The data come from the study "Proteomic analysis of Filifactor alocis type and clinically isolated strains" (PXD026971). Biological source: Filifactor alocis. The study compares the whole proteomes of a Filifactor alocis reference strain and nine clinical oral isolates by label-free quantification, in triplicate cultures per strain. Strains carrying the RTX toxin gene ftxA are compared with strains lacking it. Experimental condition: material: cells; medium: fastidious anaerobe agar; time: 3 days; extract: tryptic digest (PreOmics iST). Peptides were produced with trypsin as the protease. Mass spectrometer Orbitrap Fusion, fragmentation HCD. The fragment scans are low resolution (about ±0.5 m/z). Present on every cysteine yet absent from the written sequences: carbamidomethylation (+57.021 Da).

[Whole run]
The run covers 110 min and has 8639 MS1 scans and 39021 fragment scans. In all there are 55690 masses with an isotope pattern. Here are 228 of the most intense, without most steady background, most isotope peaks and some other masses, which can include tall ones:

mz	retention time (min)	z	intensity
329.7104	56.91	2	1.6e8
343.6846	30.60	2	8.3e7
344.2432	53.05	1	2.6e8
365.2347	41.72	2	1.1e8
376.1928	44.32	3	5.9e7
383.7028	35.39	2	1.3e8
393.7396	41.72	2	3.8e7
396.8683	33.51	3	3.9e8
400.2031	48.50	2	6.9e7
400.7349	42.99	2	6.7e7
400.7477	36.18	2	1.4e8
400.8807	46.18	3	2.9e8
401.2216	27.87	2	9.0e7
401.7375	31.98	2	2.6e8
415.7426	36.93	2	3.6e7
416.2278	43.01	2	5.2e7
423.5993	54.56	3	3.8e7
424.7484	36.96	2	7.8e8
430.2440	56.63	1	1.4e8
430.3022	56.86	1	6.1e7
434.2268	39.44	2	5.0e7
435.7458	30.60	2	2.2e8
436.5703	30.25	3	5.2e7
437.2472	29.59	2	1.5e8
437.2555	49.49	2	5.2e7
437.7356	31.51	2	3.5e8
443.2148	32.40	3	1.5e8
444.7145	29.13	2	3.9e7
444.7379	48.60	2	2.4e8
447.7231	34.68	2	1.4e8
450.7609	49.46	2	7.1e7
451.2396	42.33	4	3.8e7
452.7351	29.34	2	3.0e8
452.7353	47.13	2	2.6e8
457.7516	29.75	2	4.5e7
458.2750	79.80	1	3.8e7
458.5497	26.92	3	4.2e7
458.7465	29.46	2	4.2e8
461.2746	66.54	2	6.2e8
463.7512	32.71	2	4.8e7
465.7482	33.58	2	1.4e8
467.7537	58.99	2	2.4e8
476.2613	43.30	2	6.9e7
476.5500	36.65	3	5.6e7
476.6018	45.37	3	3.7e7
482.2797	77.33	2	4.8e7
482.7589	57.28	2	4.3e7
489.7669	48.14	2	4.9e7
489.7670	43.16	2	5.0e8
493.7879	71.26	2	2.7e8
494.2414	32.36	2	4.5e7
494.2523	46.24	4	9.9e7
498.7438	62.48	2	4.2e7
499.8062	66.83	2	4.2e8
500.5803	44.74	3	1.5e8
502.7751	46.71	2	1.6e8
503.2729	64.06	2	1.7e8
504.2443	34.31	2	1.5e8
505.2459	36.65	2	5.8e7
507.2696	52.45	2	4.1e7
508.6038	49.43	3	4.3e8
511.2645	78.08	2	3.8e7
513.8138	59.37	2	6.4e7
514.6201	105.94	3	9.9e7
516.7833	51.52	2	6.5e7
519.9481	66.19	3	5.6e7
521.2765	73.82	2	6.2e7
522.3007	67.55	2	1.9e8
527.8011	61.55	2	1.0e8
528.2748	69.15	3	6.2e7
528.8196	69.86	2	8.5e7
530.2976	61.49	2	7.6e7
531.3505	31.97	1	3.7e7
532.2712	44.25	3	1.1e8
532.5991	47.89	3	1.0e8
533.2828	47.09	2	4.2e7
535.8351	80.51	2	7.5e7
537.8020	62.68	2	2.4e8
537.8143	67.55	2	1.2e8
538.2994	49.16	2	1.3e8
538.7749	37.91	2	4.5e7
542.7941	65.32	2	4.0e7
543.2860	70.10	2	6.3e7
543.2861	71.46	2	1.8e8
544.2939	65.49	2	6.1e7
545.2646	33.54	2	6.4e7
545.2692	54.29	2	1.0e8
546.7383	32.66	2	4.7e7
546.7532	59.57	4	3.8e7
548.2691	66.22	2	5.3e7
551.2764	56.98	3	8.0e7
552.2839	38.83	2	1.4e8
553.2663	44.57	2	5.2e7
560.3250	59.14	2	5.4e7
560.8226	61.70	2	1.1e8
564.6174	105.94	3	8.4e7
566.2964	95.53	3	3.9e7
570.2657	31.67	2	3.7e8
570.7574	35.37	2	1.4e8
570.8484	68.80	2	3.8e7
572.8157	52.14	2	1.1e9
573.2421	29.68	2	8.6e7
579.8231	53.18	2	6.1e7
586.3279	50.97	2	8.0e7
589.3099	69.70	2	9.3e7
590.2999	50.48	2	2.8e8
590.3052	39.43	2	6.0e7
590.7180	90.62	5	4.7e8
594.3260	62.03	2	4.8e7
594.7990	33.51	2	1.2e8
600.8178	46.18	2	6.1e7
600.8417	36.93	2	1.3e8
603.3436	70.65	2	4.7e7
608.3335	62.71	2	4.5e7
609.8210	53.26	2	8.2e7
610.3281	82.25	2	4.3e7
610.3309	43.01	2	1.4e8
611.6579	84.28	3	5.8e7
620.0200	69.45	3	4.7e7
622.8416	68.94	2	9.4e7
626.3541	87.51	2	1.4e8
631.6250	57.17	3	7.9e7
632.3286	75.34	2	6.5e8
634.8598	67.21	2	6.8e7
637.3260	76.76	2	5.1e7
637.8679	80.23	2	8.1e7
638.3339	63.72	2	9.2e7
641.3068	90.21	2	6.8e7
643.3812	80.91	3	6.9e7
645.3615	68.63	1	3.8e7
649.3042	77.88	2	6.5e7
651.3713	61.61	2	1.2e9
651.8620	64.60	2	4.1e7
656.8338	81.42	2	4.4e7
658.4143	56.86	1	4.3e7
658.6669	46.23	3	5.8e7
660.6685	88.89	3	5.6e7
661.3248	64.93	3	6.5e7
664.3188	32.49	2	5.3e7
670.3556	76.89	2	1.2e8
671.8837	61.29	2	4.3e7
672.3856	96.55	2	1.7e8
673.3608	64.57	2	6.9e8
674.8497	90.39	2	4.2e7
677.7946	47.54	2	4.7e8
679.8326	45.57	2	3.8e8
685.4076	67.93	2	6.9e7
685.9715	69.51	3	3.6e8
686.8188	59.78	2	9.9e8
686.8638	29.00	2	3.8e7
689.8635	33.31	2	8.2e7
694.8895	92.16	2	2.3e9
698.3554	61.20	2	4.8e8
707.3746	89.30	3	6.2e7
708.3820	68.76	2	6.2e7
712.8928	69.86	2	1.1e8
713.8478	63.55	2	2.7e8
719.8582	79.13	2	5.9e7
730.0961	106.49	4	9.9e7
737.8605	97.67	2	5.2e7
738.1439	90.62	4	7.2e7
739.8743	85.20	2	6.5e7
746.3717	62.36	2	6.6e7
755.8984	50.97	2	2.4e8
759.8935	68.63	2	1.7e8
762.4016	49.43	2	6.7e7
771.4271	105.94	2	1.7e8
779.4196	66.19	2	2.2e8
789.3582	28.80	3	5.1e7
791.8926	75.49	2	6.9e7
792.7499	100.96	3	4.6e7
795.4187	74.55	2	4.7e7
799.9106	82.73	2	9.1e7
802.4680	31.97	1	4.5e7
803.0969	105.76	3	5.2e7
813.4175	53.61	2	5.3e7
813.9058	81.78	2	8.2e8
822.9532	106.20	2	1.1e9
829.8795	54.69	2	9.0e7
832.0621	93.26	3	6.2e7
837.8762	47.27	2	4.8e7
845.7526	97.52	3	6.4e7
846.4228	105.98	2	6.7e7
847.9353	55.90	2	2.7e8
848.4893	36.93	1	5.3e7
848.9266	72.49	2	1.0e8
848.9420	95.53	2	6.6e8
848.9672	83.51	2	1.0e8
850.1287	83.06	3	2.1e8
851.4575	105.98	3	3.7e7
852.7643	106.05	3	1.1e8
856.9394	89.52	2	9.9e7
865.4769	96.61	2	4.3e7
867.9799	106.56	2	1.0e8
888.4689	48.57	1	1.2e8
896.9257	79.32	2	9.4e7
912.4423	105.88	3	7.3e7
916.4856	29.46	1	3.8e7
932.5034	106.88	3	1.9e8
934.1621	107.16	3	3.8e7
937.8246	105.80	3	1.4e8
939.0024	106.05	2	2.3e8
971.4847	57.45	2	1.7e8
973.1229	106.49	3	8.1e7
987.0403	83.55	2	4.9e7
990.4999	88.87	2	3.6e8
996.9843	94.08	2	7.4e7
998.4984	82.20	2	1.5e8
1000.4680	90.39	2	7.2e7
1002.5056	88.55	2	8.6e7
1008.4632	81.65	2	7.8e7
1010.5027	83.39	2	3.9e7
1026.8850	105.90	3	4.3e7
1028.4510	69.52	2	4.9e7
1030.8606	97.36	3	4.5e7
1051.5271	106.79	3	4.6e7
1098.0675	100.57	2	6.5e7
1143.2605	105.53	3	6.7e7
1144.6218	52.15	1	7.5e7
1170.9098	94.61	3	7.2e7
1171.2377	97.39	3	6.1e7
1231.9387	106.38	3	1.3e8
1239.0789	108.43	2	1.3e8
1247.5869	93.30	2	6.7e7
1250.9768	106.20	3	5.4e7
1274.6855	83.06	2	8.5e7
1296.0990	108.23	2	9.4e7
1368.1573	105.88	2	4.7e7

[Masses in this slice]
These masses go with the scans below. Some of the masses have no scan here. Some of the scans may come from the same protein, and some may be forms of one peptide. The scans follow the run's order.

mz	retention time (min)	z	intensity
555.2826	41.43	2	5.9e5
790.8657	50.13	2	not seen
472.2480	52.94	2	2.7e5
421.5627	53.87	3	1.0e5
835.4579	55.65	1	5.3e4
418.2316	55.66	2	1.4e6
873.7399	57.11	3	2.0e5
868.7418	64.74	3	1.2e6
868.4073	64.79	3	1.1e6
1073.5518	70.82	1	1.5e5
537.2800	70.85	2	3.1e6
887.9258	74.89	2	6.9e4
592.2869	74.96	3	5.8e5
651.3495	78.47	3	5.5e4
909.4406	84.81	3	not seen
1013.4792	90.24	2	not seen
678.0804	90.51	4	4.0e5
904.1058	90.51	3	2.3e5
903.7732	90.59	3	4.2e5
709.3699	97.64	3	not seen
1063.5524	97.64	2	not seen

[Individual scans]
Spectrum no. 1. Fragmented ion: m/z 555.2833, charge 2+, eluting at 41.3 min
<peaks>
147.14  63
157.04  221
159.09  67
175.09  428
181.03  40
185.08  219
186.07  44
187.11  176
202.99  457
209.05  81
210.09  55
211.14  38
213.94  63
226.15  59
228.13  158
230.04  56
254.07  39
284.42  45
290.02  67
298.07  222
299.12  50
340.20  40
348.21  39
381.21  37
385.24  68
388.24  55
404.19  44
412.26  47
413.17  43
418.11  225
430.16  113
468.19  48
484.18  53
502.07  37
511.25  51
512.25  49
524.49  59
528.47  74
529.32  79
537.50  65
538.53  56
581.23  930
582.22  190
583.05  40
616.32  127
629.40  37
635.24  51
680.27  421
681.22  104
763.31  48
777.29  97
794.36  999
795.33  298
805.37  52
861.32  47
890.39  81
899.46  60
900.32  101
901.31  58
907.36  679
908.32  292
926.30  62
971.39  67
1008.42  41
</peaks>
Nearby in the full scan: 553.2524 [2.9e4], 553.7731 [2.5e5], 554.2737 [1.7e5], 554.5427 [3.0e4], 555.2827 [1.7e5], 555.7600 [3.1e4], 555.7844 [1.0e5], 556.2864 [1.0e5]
Assignments:
  157.04 y1-H2O+
  175.09 y1+ or a2+
  185.08 b2-H2O+
  202.99 b2+
  290.02 y2+
  298.07 b3-H2O+
  412.26 b4-H2O+
  418.11 y3+
  430.16 b4+
  511.25 b5-H2O+
  529.32 b5+
  581.23 y4+
  582.22 y4+ 13C
  680.27 y5+
  681.22 y5+ 13C
  777.29 y6-NH3+
  794.36 y6+
  795.33 y6+ 13C
  890.39 y7-NH3+
  907.36 y7+
  908.32 y7+ 13C
  1008.42 y8+
Sequences that fit:
1. TTLNVYQDR 99%

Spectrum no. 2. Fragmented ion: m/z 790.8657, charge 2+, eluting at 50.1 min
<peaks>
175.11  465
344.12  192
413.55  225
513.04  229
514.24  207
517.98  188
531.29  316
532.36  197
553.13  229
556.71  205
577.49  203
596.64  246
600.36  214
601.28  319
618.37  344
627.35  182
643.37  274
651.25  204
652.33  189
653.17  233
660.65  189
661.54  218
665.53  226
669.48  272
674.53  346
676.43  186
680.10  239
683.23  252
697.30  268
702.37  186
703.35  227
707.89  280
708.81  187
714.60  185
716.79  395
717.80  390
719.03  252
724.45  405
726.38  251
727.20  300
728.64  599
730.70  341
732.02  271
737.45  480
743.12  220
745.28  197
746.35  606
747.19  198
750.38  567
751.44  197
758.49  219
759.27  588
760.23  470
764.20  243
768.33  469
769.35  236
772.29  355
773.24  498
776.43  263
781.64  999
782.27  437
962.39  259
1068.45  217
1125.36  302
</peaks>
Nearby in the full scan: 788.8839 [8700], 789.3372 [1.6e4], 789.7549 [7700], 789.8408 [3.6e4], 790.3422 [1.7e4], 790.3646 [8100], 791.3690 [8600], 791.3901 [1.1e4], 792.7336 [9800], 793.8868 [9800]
Assignments: no assignments
Sequences that fit: no reliable match

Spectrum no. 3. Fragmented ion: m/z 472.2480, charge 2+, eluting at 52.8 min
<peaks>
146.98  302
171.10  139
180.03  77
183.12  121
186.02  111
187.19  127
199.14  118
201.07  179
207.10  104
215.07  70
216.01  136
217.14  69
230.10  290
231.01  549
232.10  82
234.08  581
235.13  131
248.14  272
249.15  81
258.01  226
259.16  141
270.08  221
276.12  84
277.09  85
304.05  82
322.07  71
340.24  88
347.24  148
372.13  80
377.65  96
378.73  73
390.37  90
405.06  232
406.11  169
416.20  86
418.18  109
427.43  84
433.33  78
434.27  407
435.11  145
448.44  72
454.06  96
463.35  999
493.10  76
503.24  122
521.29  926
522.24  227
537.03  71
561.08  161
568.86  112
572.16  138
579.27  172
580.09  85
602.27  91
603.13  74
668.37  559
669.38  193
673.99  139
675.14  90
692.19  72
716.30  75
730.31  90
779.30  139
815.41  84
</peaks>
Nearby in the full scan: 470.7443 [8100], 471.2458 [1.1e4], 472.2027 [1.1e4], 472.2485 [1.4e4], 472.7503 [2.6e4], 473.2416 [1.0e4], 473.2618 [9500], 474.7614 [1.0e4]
Assignments:
  146.98 y1+
  234.08 y2+
  248.14 a2+
  276.12 b2+
  347.24 y3+
  434.27 y4+
  435.11 y4+ 13C
  463.35 precursor-H2O++
  493.10 b4-NH3+
  503.24 y5-H2O+
  521.29 y5+
  522.24 y5+ 13C
  579.27 b5-H2O+
  580.09 b5-H2O+ 13C
  668.37 y6+
  669.38 y6+ 13C
  779.30 b7-H2O+
  815.41 y7+
Sequences that fit:
1. QFFSSLSK 99%

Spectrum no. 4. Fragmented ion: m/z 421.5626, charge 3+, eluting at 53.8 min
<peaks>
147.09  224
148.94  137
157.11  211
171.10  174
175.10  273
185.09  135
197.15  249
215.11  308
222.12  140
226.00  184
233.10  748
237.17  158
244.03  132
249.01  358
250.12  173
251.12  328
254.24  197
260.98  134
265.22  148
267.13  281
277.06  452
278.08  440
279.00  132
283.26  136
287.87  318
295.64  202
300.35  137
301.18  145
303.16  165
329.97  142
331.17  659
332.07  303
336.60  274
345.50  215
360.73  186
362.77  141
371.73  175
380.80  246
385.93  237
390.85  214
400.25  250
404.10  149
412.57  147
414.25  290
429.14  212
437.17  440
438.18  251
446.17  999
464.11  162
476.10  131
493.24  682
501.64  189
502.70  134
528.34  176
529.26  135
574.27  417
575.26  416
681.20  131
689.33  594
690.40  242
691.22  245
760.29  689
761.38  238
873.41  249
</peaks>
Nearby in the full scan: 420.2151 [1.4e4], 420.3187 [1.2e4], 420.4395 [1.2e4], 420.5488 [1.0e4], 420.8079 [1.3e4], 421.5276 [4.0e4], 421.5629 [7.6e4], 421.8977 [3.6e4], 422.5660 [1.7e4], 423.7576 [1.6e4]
Assignments:
  175.10 y1+
  233.10 a2+
  287.87 y5++ or b5++
  331.17 y3+
  380.80 y7++
  429.14 y4-NH3+
  437.17 y8++
  446.17 y4+
  501.64 y9++
  574.27 y5+ or b5+
  689.33 y6+ or b6+
  760.29 y7+
  761.38 y7+ 13C
  873.41 y8+
Sequences that fit:
1. LFELADKDGVR 99%

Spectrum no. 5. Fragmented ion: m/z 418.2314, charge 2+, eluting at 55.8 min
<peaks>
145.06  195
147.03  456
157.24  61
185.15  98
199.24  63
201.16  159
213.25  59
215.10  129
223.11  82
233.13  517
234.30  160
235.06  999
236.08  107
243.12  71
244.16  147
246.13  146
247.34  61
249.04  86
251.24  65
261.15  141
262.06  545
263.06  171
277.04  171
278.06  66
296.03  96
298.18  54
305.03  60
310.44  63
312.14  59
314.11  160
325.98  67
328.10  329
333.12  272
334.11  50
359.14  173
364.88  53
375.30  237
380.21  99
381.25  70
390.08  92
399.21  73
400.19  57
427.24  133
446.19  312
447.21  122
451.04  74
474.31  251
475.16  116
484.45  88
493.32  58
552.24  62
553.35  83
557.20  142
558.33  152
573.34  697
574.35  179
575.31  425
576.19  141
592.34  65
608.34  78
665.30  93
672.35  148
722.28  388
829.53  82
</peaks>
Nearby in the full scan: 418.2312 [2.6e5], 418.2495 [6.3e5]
Assignments:
  147.03 y1+
  233.13 a2+
  243.12 b2-H2O+
  261.15 b2+
  262.06 y2+
  333.12 y3+
  390.08 b3+
  446.19 y4+
  447.21 y4+ 13C
  575.31 y5+
  576.19 y5+ 13C
  722.28 y6+
Sequences that fit:
1. LFELADK 99%

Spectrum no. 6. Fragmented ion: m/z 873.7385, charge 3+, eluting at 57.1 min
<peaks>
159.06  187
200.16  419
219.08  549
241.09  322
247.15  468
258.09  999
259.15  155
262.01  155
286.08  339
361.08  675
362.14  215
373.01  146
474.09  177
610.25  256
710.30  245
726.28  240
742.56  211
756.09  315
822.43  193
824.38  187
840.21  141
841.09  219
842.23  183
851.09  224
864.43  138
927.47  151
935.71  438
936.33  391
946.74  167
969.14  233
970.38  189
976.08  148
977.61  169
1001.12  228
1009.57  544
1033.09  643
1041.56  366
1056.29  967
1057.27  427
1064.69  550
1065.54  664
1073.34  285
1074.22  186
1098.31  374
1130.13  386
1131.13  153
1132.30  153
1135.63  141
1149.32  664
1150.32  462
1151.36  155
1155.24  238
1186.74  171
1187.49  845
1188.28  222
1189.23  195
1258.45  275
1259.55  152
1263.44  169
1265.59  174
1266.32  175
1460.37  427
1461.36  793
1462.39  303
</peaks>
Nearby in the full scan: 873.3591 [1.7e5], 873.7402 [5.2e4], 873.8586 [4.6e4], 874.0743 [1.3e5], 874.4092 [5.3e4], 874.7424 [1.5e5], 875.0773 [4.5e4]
Assignments:
  219.08 a2+
  247.15 b2+
  361.08 b3+
  362.14 b3+ 13C
  474.09 b4+
  610.25 b10++
  710.30 y6+
  822.43 y14++
  824.38 y7+
  935.71 y16++
  1009.57 y17++
  1073.34 y18++ or b9-H2O+
  1130.13 y19++
  1149.32 y10+
  1150.32 y10+ 13C
  1187.49 y20++
  1263.44 y11+
Sequences that fit:
1. VFNIQM(+15.99)NIDQHNPNNNYATAER 99%

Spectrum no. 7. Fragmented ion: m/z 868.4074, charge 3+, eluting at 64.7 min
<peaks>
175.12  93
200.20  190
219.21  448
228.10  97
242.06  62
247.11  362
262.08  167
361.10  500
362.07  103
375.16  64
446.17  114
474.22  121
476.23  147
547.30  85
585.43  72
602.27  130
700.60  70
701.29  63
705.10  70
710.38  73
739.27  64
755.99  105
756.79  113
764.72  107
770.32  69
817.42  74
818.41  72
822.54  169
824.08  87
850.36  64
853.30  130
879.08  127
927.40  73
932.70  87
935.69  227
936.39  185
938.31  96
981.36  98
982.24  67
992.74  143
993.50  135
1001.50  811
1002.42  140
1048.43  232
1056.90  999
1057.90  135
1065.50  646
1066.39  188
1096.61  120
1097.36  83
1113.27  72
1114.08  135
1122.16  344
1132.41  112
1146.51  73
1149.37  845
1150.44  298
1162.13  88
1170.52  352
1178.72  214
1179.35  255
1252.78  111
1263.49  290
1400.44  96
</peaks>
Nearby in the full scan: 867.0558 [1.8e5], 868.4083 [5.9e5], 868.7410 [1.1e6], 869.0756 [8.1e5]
Relative to scan 6, this peptide measures about 15.99 Da lighter. Recurring here: that scan's b2+, b3+, b4+, y6+, y10+, y11+, y14++ and y16++. Moved by the same mass, divided by the ion's charge: scan 6's y17++ to 1001.50, y19++ to 1122.16, y20++ to 1179.35.
Assignments:
  175.12 y1+
  219.21 a2+
  247.11 b2+
  361.10 b3+
  362.07 b3+ 13C
  375.16 y3+
  446.17 a4+
  474.22 b4+
  476.23 y4+
  547.30 y5+
  602.27 b5+
  700.60 y12++
  710.38 y6+
  755.99 y13-H2O++
  764.72 y13++
  822.54 y14++
  879.08 y15++
  935.69 y16++
  938.31 y8+
  1001.50 y17++
  1056.90 y18-H2O++ or y18-NH3++
  1065.50 y18++
  1122.16 y19++
  1132.41 y10-NH3+
  1149.37 y10+
  1179.35 y20++
  1252.78 y21++
  1263.49 y11+
  1400.44 y12+
Sequences that fit:
1. VFNIQMNIDQHNPNNNYATAER 99%

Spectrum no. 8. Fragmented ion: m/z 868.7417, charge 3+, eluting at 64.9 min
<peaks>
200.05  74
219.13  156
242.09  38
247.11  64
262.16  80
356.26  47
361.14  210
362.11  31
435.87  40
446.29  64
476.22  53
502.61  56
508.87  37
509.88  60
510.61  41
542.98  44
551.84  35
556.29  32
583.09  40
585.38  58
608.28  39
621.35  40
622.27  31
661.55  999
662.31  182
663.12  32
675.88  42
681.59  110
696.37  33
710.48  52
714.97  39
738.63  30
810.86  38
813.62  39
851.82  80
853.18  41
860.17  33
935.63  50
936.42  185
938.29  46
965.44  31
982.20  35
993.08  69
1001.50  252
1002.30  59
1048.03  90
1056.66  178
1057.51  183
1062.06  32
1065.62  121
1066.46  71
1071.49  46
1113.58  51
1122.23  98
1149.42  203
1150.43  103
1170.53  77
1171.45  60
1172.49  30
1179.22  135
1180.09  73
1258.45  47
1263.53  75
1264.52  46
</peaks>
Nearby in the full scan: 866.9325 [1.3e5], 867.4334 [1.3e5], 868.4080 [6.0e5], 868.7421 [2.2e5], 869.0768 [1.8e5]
Assignments:
  219.13 a2+
  247.11 b2+
  361.14 b3+
  362.11 b3+ 13C
  476.22 y4+
  661.55 b11-H2O++
  936.42 y16++
  1001.50 y17++
  1056.66 y18-H2O++
  1057.51 b9-H2O+
  1065.62 y18++
  1122.23 y19++
  1149.42 y10+
  1179.22 y20++
  1263.53 y11+
  1264.52 y11+ 13C
Sequences that fit:
1. VFNIQMNIDQHNPNNNYATAER at M+1 98%

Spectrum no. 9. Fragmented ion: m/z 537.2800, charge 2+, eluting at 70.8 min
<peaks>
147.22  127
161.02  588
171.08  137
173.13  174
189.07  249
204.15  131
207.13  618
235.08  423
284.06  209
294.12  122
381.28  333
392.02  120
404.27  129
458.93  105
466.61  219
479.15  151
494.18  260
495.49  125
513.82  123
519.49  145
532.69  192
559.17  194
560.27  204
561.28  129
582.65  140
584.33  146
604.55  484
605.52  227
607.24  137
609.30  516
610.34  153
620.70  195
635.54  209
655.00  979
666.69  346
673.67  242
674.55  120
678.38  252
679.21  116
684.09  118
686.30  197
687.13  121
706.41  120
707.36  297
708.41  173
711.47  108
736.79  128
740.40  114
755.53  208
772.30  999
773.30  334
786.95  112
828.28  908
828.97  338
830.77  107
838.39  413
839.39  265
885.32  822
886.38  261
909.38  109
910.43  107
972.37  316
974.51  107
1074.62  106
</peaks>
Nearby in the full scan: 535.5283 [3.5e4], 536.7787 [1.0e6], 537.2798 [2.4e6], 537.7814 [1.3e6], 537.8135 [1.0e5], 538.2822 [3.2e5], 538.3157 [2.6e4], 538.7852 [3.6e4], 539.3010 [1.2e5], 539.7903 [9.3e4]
Assignments:
  147.22 y1+
  161.02 a2+
  171.08 b2-H2O+
  189.07 b2+
  284.06 b3-H2O+
  294.12 y2+
  381.28 y3+
  494.18 y4+
  609.30 y5+
  610.34 y5+ 13C
  772.30 y6+
  773.30 y6+ 13C
  885.32 y7+
  886.38 y7+ 13C
  909.38 b8-H2O+
  972.37 y8+
Sequences that fit:
1. TSLYDISFK 99%

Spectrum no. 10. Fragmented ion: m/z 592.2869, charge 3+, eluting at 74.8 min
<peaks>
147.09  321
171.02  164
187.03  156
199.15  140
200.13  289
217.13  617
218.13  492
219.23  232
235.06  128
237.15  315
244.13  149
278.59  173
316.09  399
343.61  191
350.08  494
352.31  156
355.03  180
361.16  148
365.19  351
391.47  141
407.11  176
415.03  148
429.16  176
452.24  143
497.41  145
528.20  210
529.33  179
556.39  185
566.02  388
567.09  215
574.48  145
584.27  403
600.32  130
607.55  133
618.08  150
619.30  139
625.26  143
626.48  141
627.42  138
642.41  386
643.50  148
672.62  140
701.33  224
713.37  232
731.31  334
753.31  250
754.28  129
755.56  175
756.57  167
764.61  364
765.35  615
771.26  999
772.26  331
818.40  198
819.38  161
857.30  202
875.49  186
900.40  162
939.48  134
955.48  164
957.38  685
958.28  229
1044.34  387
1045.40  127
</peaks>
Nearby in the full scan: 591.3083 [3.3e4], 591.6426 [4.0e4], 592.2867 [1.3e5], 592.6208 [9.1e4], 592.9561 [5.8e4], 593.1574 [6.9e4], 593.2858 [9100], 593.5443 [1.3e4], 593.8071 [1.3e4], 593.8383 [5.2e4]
Assignments:
  147.09 y1+
  200.13 y2-H2O+
  218.13 y2+
  237.15 b2+
  350.08 b3+
  365.19 y3+
  429.16 b8-H2O++
  528.20 y4+
  584.27 b5+
  625.26 y5-NH3+
  642.41 y5+
  643.50 y5+ 13C
  713.37 b6-H2O+ or y12++
  731.31 b6+
  753.31 y6-H2O+
  771.26 y6+
  772.26 y6+ 13C
  818.40 b7+
  875.49 b8+
  900.40 y7+
  957.38 y8+
  958.28 y8+ 13C
  1044.34 y9+
  1045.40 y9+ 13C
Sequences that fit:
1. VHLFSFSGEENYFAK 99%

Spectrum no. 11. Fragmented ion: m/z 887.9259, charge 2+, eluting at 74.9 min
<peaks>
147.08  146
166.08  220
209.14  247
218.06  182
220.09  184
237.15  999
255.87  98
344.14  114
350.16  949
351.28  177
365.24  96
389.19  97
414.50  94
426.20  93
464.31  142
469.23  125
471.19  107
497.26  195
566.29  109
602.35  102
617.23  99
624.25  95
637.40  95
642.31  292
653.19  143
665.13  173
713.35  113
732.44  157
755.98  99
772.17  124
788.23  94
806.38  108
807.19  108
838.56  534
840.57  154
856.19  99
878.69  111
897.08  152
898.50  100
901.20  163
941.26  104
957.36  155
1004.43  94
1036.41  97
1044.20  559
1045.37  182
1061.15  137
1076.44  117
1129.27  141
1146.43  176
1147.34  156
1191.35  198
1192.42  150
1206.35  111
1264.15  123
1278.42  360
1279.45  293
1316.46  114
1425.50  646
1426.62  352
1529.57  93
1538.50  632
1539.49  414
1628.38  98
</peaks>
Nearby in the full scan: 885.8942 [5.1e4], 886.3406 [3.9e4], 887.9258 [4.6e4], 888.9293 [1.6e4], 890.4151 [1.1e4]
The same neutral mass as scan 10, in a different charge state and at about the same time. Recurring here: that scan's b2+, b3+, y1+, y2+, y3+, y5+, y8+ and y9+.
Assignments:
  147.08 y1+
  209.14 a2+
  218.06 y2+
  237.15 b2+
  350.16 b3+
  351.28 b3+ 13C
  365.24 y3+
  469.23 a4+
  497.26 b4+
  566.29 b5-H2O+
  624.25 y5-H2O+ or b11++
  642.31 y5+
  713.35 b6-H2O+ or y12++
  838.56 y14++
  878.69 precursor-H2O++
  957.36 y8+
  1004.43 b9+
  1044.20 y9+
  1045.37 y9+ 13C
  1191.35 y10+
  1192.42 y10+ 13C
  1278.42 y11+
  1279.45 y11+ 13C
  1425.50 y12+
  1426.62 y12+ 13C
  1538.50 y13+
  1539.49 y13+ 13C
Sequences that fit:
1. VHLFSFSGEENYFAK 99%

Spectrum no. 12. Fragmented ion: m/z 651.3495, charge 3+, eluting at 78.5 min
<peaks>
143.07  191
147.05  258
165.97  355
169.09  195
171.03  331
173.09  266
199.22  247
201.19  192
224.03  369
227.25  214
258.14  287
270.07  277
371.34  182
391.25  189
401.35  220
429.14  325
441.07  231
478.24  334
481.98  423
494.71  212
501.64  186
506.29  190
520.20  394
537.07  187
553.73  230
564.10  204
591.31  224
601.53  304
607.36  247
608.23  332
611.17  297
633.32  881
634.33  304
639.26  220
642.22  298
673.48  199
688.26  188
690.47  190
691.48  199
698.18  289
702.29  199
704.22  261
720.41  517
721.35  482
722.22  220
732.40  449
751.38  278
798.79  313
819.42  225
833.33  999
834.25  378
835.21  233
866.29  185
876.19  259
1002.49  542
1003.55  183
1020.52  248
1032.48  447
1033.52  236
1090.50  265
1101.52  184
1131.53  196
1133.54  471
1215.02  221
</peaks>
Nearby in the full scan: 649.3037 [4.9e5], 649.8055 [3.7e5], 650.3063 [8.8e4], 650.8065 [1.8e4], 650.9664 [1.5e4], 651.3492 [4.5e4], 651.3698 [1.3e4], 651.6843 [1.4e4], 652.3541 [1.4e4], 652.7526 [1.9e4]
Assignments:
  147.05 y1+
  258.14 y2-H2O+
  391.25 y3+
  520.20 y4+
  607.36 b5+
  611.17 b12++
  633.32 y5+
  634.33 y5+ 13C
  673.48 y13++
  702.29 b6-H2O+
  720.41 b6+
  732.40 y6+
  819.42 b7+
  833.33 y7+
  834.25 y7+ 13C
  1002.49 b10-H2O+ or y9-NH3+
  1020.52 b10+
  1133.54 y11+
Sequences that fit:
1. ELHINIVGGSVTVLEDEK 99%

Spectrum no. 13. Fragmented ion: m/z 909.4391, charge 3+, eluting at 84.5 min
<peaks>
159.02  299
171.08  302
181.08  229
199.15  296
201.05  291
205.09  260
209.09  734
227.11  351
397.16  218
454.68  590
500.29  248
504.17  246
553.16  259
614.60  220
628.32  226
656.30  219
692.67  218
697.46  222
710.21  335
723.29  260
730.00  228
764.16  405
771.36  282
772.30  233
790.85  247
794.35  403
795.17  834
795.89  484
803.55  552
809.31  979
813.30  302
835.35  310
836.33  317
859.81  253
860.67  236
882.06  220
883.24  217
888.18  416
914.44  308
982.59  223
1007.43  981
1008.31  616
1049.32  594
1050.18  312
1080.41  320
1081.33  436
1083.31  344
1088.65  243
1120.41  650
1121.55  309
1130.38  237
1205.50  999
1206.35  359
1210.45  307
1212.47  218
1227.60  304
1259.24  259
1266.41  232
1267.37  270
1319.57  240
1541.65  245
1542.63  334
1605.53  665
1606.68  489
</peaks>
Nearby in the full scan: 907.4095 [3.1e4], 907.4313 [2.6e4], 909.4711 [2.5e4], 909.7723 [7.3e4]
Assignments:
  159.02 immonium W
  181.08 a2+
  209.09 b2+
  454.68 b9++
  504.17 b10++
  710.21 b7+
  794.35 y6+
  803.55 y13++
  809.31 b8+
  859.81 y14++
  1007.43 b10+
  1008.31 b10+ 13C
  1080.41 y9+
  1120.41 b11+
  1121.55 b11+ 13C
  1130.38 y20++
  1259.24 y22++
  1266.41 y10+
Sequences that fit:
1. AHEEGADVVVLPELWNTAFHM(+15.99)SEK at M+1 90%

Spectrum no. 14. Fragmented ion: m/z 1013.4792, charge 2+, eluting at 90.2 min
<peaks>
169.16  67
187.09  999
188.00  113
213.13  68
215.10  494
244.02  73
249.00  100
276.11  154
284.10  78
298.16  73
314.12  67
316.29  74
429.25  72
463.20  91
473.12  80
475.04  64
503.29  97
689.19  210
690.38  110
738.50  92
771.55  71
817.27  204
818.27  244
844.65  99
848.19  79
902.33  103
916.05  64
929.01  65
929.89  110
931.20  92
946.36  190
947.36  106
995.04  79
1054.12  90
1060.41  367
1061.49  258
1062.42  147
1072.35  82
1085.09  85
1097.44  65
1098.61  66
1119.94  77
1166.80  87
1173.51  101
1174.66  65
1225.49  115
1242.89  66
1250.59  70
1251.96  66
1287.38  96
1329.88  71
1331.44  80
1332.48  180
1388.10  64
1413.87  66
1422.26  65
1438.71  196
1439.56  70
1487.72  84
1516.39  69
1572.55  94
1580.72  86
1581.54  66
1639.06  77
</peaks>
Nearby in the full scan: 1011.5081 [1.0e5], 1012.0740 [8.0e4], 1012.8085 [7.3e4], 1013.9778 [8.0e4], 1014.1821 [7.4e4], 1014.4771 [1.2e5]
Assignments: no assignments
Sequences that fit: no peptide assigned

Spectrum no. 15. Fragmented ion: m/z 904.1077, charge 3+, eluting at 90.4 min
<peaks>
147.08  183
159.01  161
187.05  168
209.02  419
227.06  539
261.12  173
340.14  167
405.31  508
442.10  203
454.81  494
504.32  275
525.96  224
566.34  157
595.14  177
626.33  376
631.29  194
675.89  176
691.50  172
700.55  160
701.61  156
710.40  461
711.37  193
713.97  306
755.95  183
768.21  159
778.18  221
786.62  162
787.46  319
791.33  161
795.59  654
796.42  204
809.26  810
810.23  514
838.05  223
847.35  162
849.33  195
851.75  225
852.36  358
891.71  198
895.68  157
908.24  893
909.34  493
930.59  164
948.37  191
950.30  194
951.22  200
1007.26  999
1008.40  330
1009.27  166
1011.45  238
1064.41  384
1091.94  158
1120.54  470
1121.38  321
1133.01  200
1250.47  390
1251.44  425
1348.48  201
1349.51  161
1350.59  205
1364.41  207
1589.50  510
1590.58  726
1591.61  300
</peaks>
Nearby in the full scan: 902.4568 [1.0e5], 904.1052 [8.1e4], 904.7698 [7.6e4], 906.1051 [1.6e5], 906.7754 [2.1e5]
Assignments:
  147.08 y1+
  159.01 immonium W
  209.02 b2+
  405.31 b8++
  454.81 b9++
  504.32 b10++
  595.14 b6+
  631.29 y5+
  778.18 y6+
  791.33 b8-H2O+ or y21+++
  795.59 y13++
  809.26 b8+
  810.23 b8+ 13C
  849.33 y7+
  852.36 y14++
  908.24 b9+
  909.34 b9+ 13C
  950.30 y8+
  951.22 y16++
  1007.26 b10+
  1008.40 b10+ 13C
  1064.41 y9+
  1120.54 b11+
  1121.38 b11+ 13C
  1250.47 y10+
  1251.44 y22++
Sequences that fit:
1. AHEEGADVVVLPELWNTAFHMSEK at M+1 99%

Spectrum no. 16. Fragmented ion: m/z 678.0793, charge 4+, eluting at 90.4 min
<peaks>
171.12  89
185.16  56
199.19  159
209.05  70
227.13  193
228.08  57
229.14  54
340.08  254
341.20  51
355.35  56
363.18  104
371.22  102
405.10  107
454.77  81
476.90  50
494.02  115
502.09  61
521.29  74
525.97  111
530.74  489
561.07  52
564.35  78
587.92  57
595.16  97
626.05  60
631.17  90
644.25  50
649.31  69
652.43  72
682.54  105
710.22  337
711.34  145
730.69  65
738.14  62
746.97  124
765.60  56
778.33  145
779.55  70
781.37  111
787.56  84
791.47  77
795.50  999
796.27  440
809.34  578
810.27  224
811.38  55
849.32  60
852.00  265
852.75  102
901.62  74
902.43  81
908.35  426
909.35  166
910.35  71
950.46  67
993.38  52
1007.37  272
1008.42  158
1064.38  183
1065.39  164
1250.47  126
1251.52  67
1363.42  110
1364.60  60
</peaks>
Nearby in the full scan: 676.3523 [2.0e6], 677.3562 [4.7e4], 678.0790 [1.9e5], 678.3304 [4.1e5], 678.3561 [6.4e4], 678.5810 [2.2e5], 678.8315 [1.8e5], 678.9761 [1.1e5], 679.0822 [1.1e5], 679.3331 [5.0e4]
Assignments:
  209.05 b2+
  363.18 y3+
  405.10 b8++
  454.77 b9++
  494.02 y4+
  530.74 y13+++
  595.16 b6+
  631.17 y5+
  682.54 y11++
  710.22 b7+
  711.34 b7+ 13C
  746.97 y12++
  778.33 y6+
  795.50 y13++
  809.34 b8+
  810.27 b8+ 13C
  849.32 y7+
  852.00 y14++
  901.62 y15++
  908.35 b9+
  909.35 b9+ 13C
  950.46 y8+
  1007.37 b10+
  1008.42 b10+ 13C
  1064.38 y9+
  1250.47 y10+
  1251.52 y10+ 13C
  1363.42 y11+
  1364.60 y11+ 13C
Sequences that fit:
1. AHEEGADVVVLPELWNTAFHMSEK 99%

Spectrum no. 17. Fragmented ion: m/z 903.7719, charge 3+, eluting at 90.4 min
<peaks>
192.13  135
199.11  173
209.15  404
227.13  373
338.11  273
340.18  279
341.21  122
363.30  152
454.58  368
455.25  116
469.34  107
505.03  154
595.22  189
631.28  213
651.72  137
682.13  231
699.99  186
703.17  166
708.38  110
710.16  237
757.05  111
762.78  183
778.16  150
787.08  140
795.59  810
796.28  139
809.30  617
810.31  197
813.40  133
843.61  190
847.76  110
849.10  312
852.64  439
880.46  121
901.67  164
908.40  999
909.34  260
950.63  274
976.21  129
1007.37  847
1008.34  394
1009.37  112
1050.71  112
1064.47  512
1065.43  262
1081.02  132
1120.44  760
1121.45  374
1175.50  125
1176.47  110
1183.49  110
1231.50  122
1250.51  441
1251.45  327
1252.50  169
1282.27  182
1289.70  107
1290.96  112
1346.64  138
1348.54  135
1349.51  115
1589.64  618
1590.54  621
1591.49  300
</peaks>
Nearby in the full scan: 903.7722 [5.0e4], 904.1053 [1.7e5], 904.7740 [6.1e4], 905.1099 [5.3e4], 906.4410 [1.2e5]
The same neutral mass as scan 16, at another charge and at about the same time. Recurring here: that scan's y3+, y5+, y6+, y7+, y9+, y10+, y13++ and y15++.
Assignments:
  209.15 b2+
  338.11 b3+
  363.30 y3+
  454.58 b9++
  595.22 b6+
  631.28 y5+
  710.16 b7+
  778.16 y6+
  795.59 y13++
  809.30 b8+
  810.31 b8+ 13C
  849.10 y7+
  901.67 y15++
  908.40 b9+
  909.34 b9+ 13C
  950.63 y8+ or y16++
  1007.37 b10+
  1008.34 b10+ 13C
  1064.47 y9+
  1065.43 y9+ 13C
  1120.44 b11+
  1121.45 b11+ 13C
  1250.51 y10+
  1251.45 y10+ 13C
  1282.27 b23++
  1346.64 b13+
  1589.64 y13+
  1590.54 y13+ 13C
Sequences that fit:
1. AHEEGADVVVLPELWNTAFHMSEK 99%

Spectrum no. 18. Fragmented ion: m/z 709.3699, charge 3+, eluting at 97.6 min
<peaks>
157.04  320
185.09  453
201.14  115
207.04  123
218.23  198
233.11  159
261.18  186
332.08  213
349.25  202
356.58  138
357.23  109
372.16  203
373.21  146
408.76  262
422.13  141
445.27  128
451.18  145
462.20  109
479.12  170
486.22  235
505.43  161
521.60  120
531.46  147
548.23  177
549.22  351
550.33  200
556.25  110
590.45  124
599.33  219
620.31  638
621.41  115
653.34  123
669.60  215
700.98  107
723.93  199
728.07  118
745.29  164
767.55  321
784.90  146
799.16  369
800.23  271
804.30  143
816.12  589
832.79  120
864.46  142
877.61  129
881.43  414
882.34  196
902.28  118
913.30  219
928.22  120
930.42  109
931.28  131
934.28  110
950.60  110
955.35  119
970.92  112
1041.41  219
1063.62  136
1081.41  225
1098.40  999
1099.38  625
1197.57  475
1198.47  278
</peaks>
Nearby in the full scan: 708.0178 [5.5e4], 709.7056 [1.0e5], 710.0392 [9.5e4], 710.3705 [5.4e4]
Assignments:
  157.04 a2+
  185.09 b2+
  332.08 y3-NH3+
  349.25 y3+
  445.27 y4-NH3+
  462.20 y4+
  521.60 y9++
  549.22 y5+
  556.25 b5+
  599.33 y11++
  620.31 y6+
  621.41 y6+ 13C
  767.55 y7+
  832.79 b15++
  864.46 y8-NH3+
  881.43 y8+
  882.34 y8+ 13C
  1041.41 y9+
  1098.40 y10+
  1099.38 y10+ 13C
  1197.57 y11+
  1198.47 y11+ 13C
Sequences that fit:
1. AIENQLFLVGCNFASLTTK 99%

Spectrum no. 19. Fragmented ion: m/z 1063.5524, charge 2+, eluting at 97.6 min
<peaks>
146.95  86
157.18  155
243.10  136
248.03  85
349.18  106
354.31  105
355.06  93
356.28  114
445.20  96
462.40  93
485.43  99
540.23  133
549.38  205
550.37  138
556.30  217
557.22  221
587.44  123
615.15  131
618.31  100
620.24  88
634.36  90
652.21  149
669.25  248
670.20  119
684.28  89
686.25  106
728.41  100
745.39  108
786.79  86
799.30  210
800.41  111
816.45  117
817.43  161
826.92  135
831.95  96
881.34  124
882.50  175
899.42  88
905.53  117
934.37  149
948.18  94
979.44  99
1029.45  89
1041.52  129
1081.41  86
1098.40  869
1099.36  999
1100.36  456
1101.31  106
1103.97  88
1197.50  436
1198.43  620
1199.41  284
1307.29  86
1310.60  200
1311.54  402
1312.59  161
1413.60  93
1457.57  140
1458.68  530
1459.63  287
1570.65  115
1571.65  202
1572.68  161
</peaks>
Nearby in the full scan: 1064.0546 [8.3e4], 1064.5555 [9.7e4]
Same neutral mass as scan 18, in a different charge state and at about the same time. The peaks in common include that scan's b5+, y3+, y5+, y6+, y8+, y9+, y10+ and y11+.
Assignments:
  146.95 y1+
  157.18 a2+
  248.03 y2+
  349.18 y3+
  445.20 y4-NH3+
  549.38 y5+
  556.30 b5+
  620.24 y6+
  652.21 b6-NH3+
  669.25 b6+
  670.20 b6+ 13C
  799.30 b7-NH3+
  800.41 b7-NH3+ 13C
  816.45 b7+
  881.34 y8+
  1041.52 y9+
  1081.41 y10-NH3+
  1098.40 y10+
  1197.50 y11+
  1310.60 y12+
  1457.57 y13+
  1570.65 y14+
Sequences that fit:
1. AIENQLFLVGCNFASLTTK 99%

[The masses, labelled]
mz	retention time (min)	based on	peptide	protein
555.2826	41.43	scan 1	TTLNVYQDR	Hydrolase, carbon-nitrogen family (D6GRA1)
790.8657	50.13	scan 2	no label	-
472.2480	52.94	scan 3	QFFSSLSK	Hydrolase, carbon-nitrogen family (D6GRA1)
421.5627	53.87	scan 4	LFELADKDGVR	Hydrolase, carbon-nitrogen family (D6GRA1)
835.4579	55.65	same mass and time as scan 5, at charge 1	LFELADK	Hydrolase, carbon-nitrogen family (D6GRA1)
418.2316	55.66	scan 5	LFELADK	Hydrolase, carbon-nitrogen family (D6GRA1)
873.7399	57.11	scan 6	VFNIQM(+15.99)NIDQHNPNNNYATAER	Hydrolase, carbon-nitrogen family (D6GRA1)
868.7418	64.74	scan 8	VFNIQMNIDQHNPNNNYATAER at M+1	Hydrolase, carbon-nitrogen family (D6GRA1)
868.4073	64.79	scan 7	VFNIQMNIDQHNPNNNYATAER	Hydrolase, carbon-nitrogen family (D6GRA1)
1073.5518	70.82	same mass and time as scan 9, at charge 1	TSLYDISFK	Hydrolase, carbon-nitrogen family (D6GRA1)
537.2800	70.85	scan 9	TSLYDISFK	Hydrolase, carbon-nitrogen family (D6GRA1)
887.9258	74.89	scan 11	VHLFSFSGEENYFAK	Hydrolase, carbon-nitrogen family (D6GRA1)
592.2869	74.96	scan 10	VHLFSFSGEENYFAK	Hydrolase, carbon-nitrogen family (D6GRA1)
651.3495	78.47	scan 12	ELHINIVGGSVTVLEDEK	Hydrolase, carbon-nitrogen family (D6GRA1)
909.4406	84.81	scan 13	AHEEGADVVVLPELWNTAFHM(+15.99)SEK at M+1	Hydrolase, carbon-nitrogen family (D6GRA1)
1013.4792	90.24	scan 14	no label	-
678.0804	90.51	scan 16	AHEEGADVVVLPELWNTAFHMSEK	Hydrolase, carbon-nitrogen family (D6GRA1)
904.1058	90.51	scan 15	AHEEGADVVVLPELWNTAFHMSEK at M+1	Hydrolase, carbon-nitrogen family (D6GRA1)
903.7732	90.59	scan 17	AHEEGADVVVLPELWNTAFHMSEK	Hydrolase, carbon-nitrogen family (D6GRA1)
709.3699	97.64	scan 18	AIENQLFLVGCNFASLTTK	Hydrolase, carbon-nitrogen family (D6GRA1)
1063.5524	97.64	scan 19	AIENQLFLVGCNFASLTTK	Hydrolase, carbon-nitrogen family (D6GRA1)

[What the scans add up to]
- Scans 1, 3, 4, 5, 6, 7, 8, 9, 10, 11, 12, 13, 15, 16, 17, 18 and 19: 10 peptides of Hydrolase, carbon-nitrogen family (HMPREF0389_00106, D6GRA1). These scans cover residues 3-24, 29-63, 66-91, 112-126, 187-205, 246-254 and 256-264 of its 264 residues.